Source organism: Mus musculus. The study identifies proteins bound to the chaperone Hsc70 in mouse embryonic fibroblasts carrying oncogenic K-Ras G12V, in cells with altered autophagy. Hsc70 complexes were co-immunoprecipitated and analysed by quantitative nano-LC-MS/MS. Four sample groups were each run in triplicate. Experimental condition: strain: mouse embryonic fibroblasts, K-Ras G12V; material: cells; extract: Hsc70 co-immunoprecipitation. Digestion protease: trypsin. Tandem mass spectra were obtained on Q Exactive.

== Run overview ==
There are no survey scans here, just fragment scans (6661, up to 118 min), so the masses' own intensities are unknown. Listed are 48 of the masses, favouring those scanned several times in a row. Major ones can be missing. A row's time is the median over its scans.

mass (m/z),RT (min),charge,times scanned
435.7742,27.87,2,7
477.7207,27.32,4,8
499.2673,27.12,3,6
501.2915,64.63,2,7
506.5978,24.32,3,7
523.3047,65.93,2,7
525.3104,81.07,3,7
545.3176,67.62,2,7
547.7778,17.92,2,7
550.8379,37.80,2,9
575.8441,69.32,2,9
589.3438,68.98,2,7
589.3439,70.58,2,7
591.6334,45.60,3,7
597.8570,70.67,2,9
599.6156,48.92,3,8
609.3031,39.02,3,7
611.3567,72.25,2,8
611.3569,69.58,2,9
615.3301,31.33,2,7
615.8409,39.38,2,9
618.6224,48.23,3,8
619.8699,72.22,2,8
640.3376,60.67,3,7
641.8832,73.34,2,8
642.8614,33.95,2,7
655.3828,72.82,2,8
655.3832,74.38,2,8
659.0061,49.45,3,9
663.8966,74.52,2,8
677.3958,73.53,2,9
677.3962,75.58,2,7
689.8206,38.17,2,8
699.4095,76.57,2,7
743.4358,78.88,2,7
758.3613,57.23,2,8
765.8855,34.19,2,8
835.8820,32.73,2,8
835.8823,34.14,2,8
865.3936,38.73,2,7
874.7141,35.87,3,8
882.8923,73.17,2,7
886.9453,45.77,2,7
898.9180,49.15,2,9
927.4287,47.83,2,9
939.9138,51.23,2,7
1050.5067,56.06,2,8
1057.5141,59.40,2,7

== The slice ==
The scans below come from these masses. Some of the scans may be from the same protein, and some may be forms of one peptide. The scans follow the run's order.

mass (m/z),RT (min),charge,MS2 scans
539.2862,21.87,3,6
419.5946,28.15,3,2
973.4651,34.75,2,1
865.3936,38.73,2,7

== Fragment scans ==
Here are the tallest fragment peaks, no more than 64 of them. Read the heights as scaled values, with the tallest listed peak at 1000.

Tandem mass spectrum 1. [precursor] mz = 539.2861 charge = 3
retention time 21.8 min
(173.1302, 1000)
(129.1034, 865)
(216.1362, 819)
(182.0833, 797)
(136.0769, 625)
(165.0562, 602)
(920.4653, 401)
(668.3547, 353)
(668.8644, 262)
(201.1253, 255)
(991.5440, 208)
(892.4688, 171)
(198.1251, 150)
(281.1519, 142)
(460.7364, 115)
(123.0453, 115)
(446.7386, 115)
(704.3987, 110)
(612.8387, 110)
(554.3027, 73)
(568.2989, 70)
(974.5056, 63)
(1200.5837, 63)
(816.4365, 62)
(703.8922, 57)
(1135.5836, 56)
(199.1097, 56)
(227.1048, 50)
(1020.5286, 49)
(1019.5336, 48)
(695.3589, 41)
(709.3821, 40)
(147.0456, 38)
Peak annotations:
immonium Y: 136.0769
a2: 173.1302
y1: 182.0833
internal-SK-H2O: 198.1251
internal-TP: 199.1097
b2: 201.1253
internal-SK: 216.1362
internal-PE: 227.1048
y2: 281.1519
b13++: 668.3547
b14-NH3++: 709.3821
y7: 816.4365
y9: 974.5056
y11: 1200.5837
Possible identities:
- SISKPEGTPRGPQVY: 0.90

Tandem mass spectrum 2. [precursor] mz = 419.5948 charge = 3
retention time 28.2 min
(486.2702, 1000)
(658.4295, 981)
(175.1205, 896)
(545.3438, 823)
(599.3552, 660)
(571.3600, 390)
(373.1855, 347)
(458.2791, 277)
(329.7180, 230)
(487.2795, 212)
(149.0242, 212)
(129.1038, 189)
Peak annotations:
y1: 175.1205
y6++: 329.7180
a6: 571.3600
b6: 599.3552
y6: 658.4295
Possible identities:
- KLATNAAVTVLR: 0.25
- LLVC(+57.02)LLLLSGR: 0.05
More than one sequence is compatible with the scan.
Protein: T-complex protein 1 subunit theta (Cct8, P42932), if the peptide is right

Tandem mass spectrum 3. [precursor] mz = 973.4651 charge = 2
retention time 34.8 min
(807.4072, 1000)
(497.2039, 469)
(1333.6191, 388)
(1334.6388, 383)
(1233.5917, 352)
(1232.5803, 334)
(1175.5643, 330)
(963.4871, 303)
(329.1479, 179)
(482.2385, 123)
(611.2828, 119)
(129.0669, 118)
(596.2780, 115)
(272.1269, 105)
Peak annotations:
b2: 129.0669
internal-AEA: 272.1269
b4: 329.1479
y4: 482.2385
b6-NH3: 497.2039
b7-NH3: 596.2780
y5: 611.2828
y7: 807.4072
y9: 963.4871
y11: 1175.5643
y12: 1232.5803
y12 iso1: 1233.5917
y13: 1333.6191
Possible identities:
- GAEAANVTGPDGVPVEGSRY: 0.90
Protein: Y-box-binding protein 3 (Ybx3, Q9JKB3)

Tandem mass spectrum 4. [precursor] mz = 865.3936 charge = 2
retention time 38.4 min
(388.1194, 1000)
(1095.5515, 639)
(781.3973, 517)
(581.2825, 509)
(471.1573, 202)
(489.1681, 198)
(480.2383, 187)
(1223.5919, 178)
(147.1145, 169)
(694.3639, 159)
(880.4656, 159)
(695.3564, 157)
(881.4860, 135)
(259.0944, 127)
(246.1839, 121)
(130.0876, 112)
Peak annotations:
y1-NH3: 130.0876
y1: 147.1145
y2: 246.1839
b2: 259.0944
b3-H2O: 388.1194
y4: 480.2383
b4-H2O: 489.1681
y5: 581.2825
y6: 694.3639
y7: 781.3973
y8: 880.4656
y10: 1095.5515
y11: 1223.5919
Possible identities:
- EEM(+15.99)TQSQVSITCMVK: 0.99

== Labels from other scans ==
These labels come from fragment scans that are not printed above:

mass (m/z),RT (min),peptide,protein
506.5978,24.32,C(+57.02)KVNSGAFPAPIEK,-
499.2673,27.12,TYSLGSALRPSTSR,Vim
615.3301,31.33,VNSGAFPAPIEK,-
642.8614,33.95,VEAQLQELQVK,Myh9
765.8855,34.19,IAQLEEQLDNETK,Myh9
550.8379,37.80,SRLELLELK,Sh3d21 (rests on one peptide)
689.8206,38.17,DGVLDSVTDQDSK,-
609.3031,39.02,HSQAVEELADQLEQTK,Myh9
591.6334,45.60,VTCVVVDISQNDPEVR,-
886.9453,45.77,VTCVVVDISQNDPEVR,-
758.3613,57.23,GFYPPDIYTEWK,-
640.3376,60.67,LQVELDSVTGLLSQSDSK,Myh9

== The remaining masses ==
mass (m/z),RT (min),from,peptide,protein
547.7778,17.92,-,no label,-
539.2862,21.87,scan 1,SISKPEGTPRGPQVY,-
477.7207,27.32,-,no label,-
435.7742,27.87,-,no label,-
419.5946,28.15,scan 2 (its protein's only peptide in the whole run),KLATNAAVTVLR (only a guess),"Cct8, if the peptide is right (rests on one peptide)"
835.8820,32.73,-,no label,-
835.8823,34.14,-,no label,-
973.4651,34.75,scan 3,GAEAANVTGPDGVPVEGSRY,Ybx3
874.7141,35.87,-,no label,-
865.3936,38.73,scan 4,EEM(+15.99)TQSQVSITCMVK,-
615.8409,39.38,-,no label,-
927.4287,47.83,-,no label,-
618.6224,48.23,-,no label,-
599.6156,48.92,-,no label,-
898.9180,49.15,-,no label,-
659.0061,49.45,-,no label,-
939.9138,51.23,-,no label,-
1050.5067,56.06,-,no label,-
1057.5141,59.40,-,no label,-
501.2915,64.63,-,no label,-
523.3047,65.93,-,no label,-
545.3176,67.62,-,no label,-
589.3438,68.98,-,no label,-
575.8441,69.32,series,"probably an ethoxylated polymer, one of a series 44.026 Da apart in neutral mass",-
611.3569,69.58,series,"probably an ethoxylated polymer, one of a series 44.026 Da apart in neutral mass",-
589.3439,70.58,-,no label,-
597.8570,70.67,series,"probably an ethoxylated polymer, one of a series 44.026 Da apart in neutral mass",-
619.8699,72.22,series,"probably an ethoxylated polymer, one of a series 44.026 Da apart in neutral mass",-
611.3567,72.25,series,"probably an ethoxylated polymer, one of a series 44.026 Da apart in neutral mass",-
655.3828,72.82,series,"probably an ethoxylated polymer, one of a series 44.026 Da apart in neutral mass",-
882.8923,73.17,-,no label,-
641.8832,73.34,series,"probably an ethoxylated polymer, one of a series 44.026 Da apart in neutral mass",-
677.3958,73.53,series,"probably an ethoxylated polymer, one of a series 44.026 Da apart in neutral mass",-
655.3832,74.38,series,"probably an ethoxylated polymer, one of a series 44.026 Da apart in neutral mass",-
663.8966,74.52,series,"probably an ethoxylated polymer, one of a series 44.026 Da apart in neutral mass",-
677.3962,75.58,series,"probably an ethoxylated polymer, one of a series 44.026 Da apart in neutral mass",-
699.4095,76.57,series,"probably an ethoxylated polymer, one of a series 44.026 Da apart in neutral mass",-
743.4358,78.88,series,"probably an ethoxylated polymer, one of a series 44.026 Da apart in neutral mass",-
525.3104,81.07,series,"probably an ethoxylated polymer, one of a series 44.026 Da apart in neutral mass",-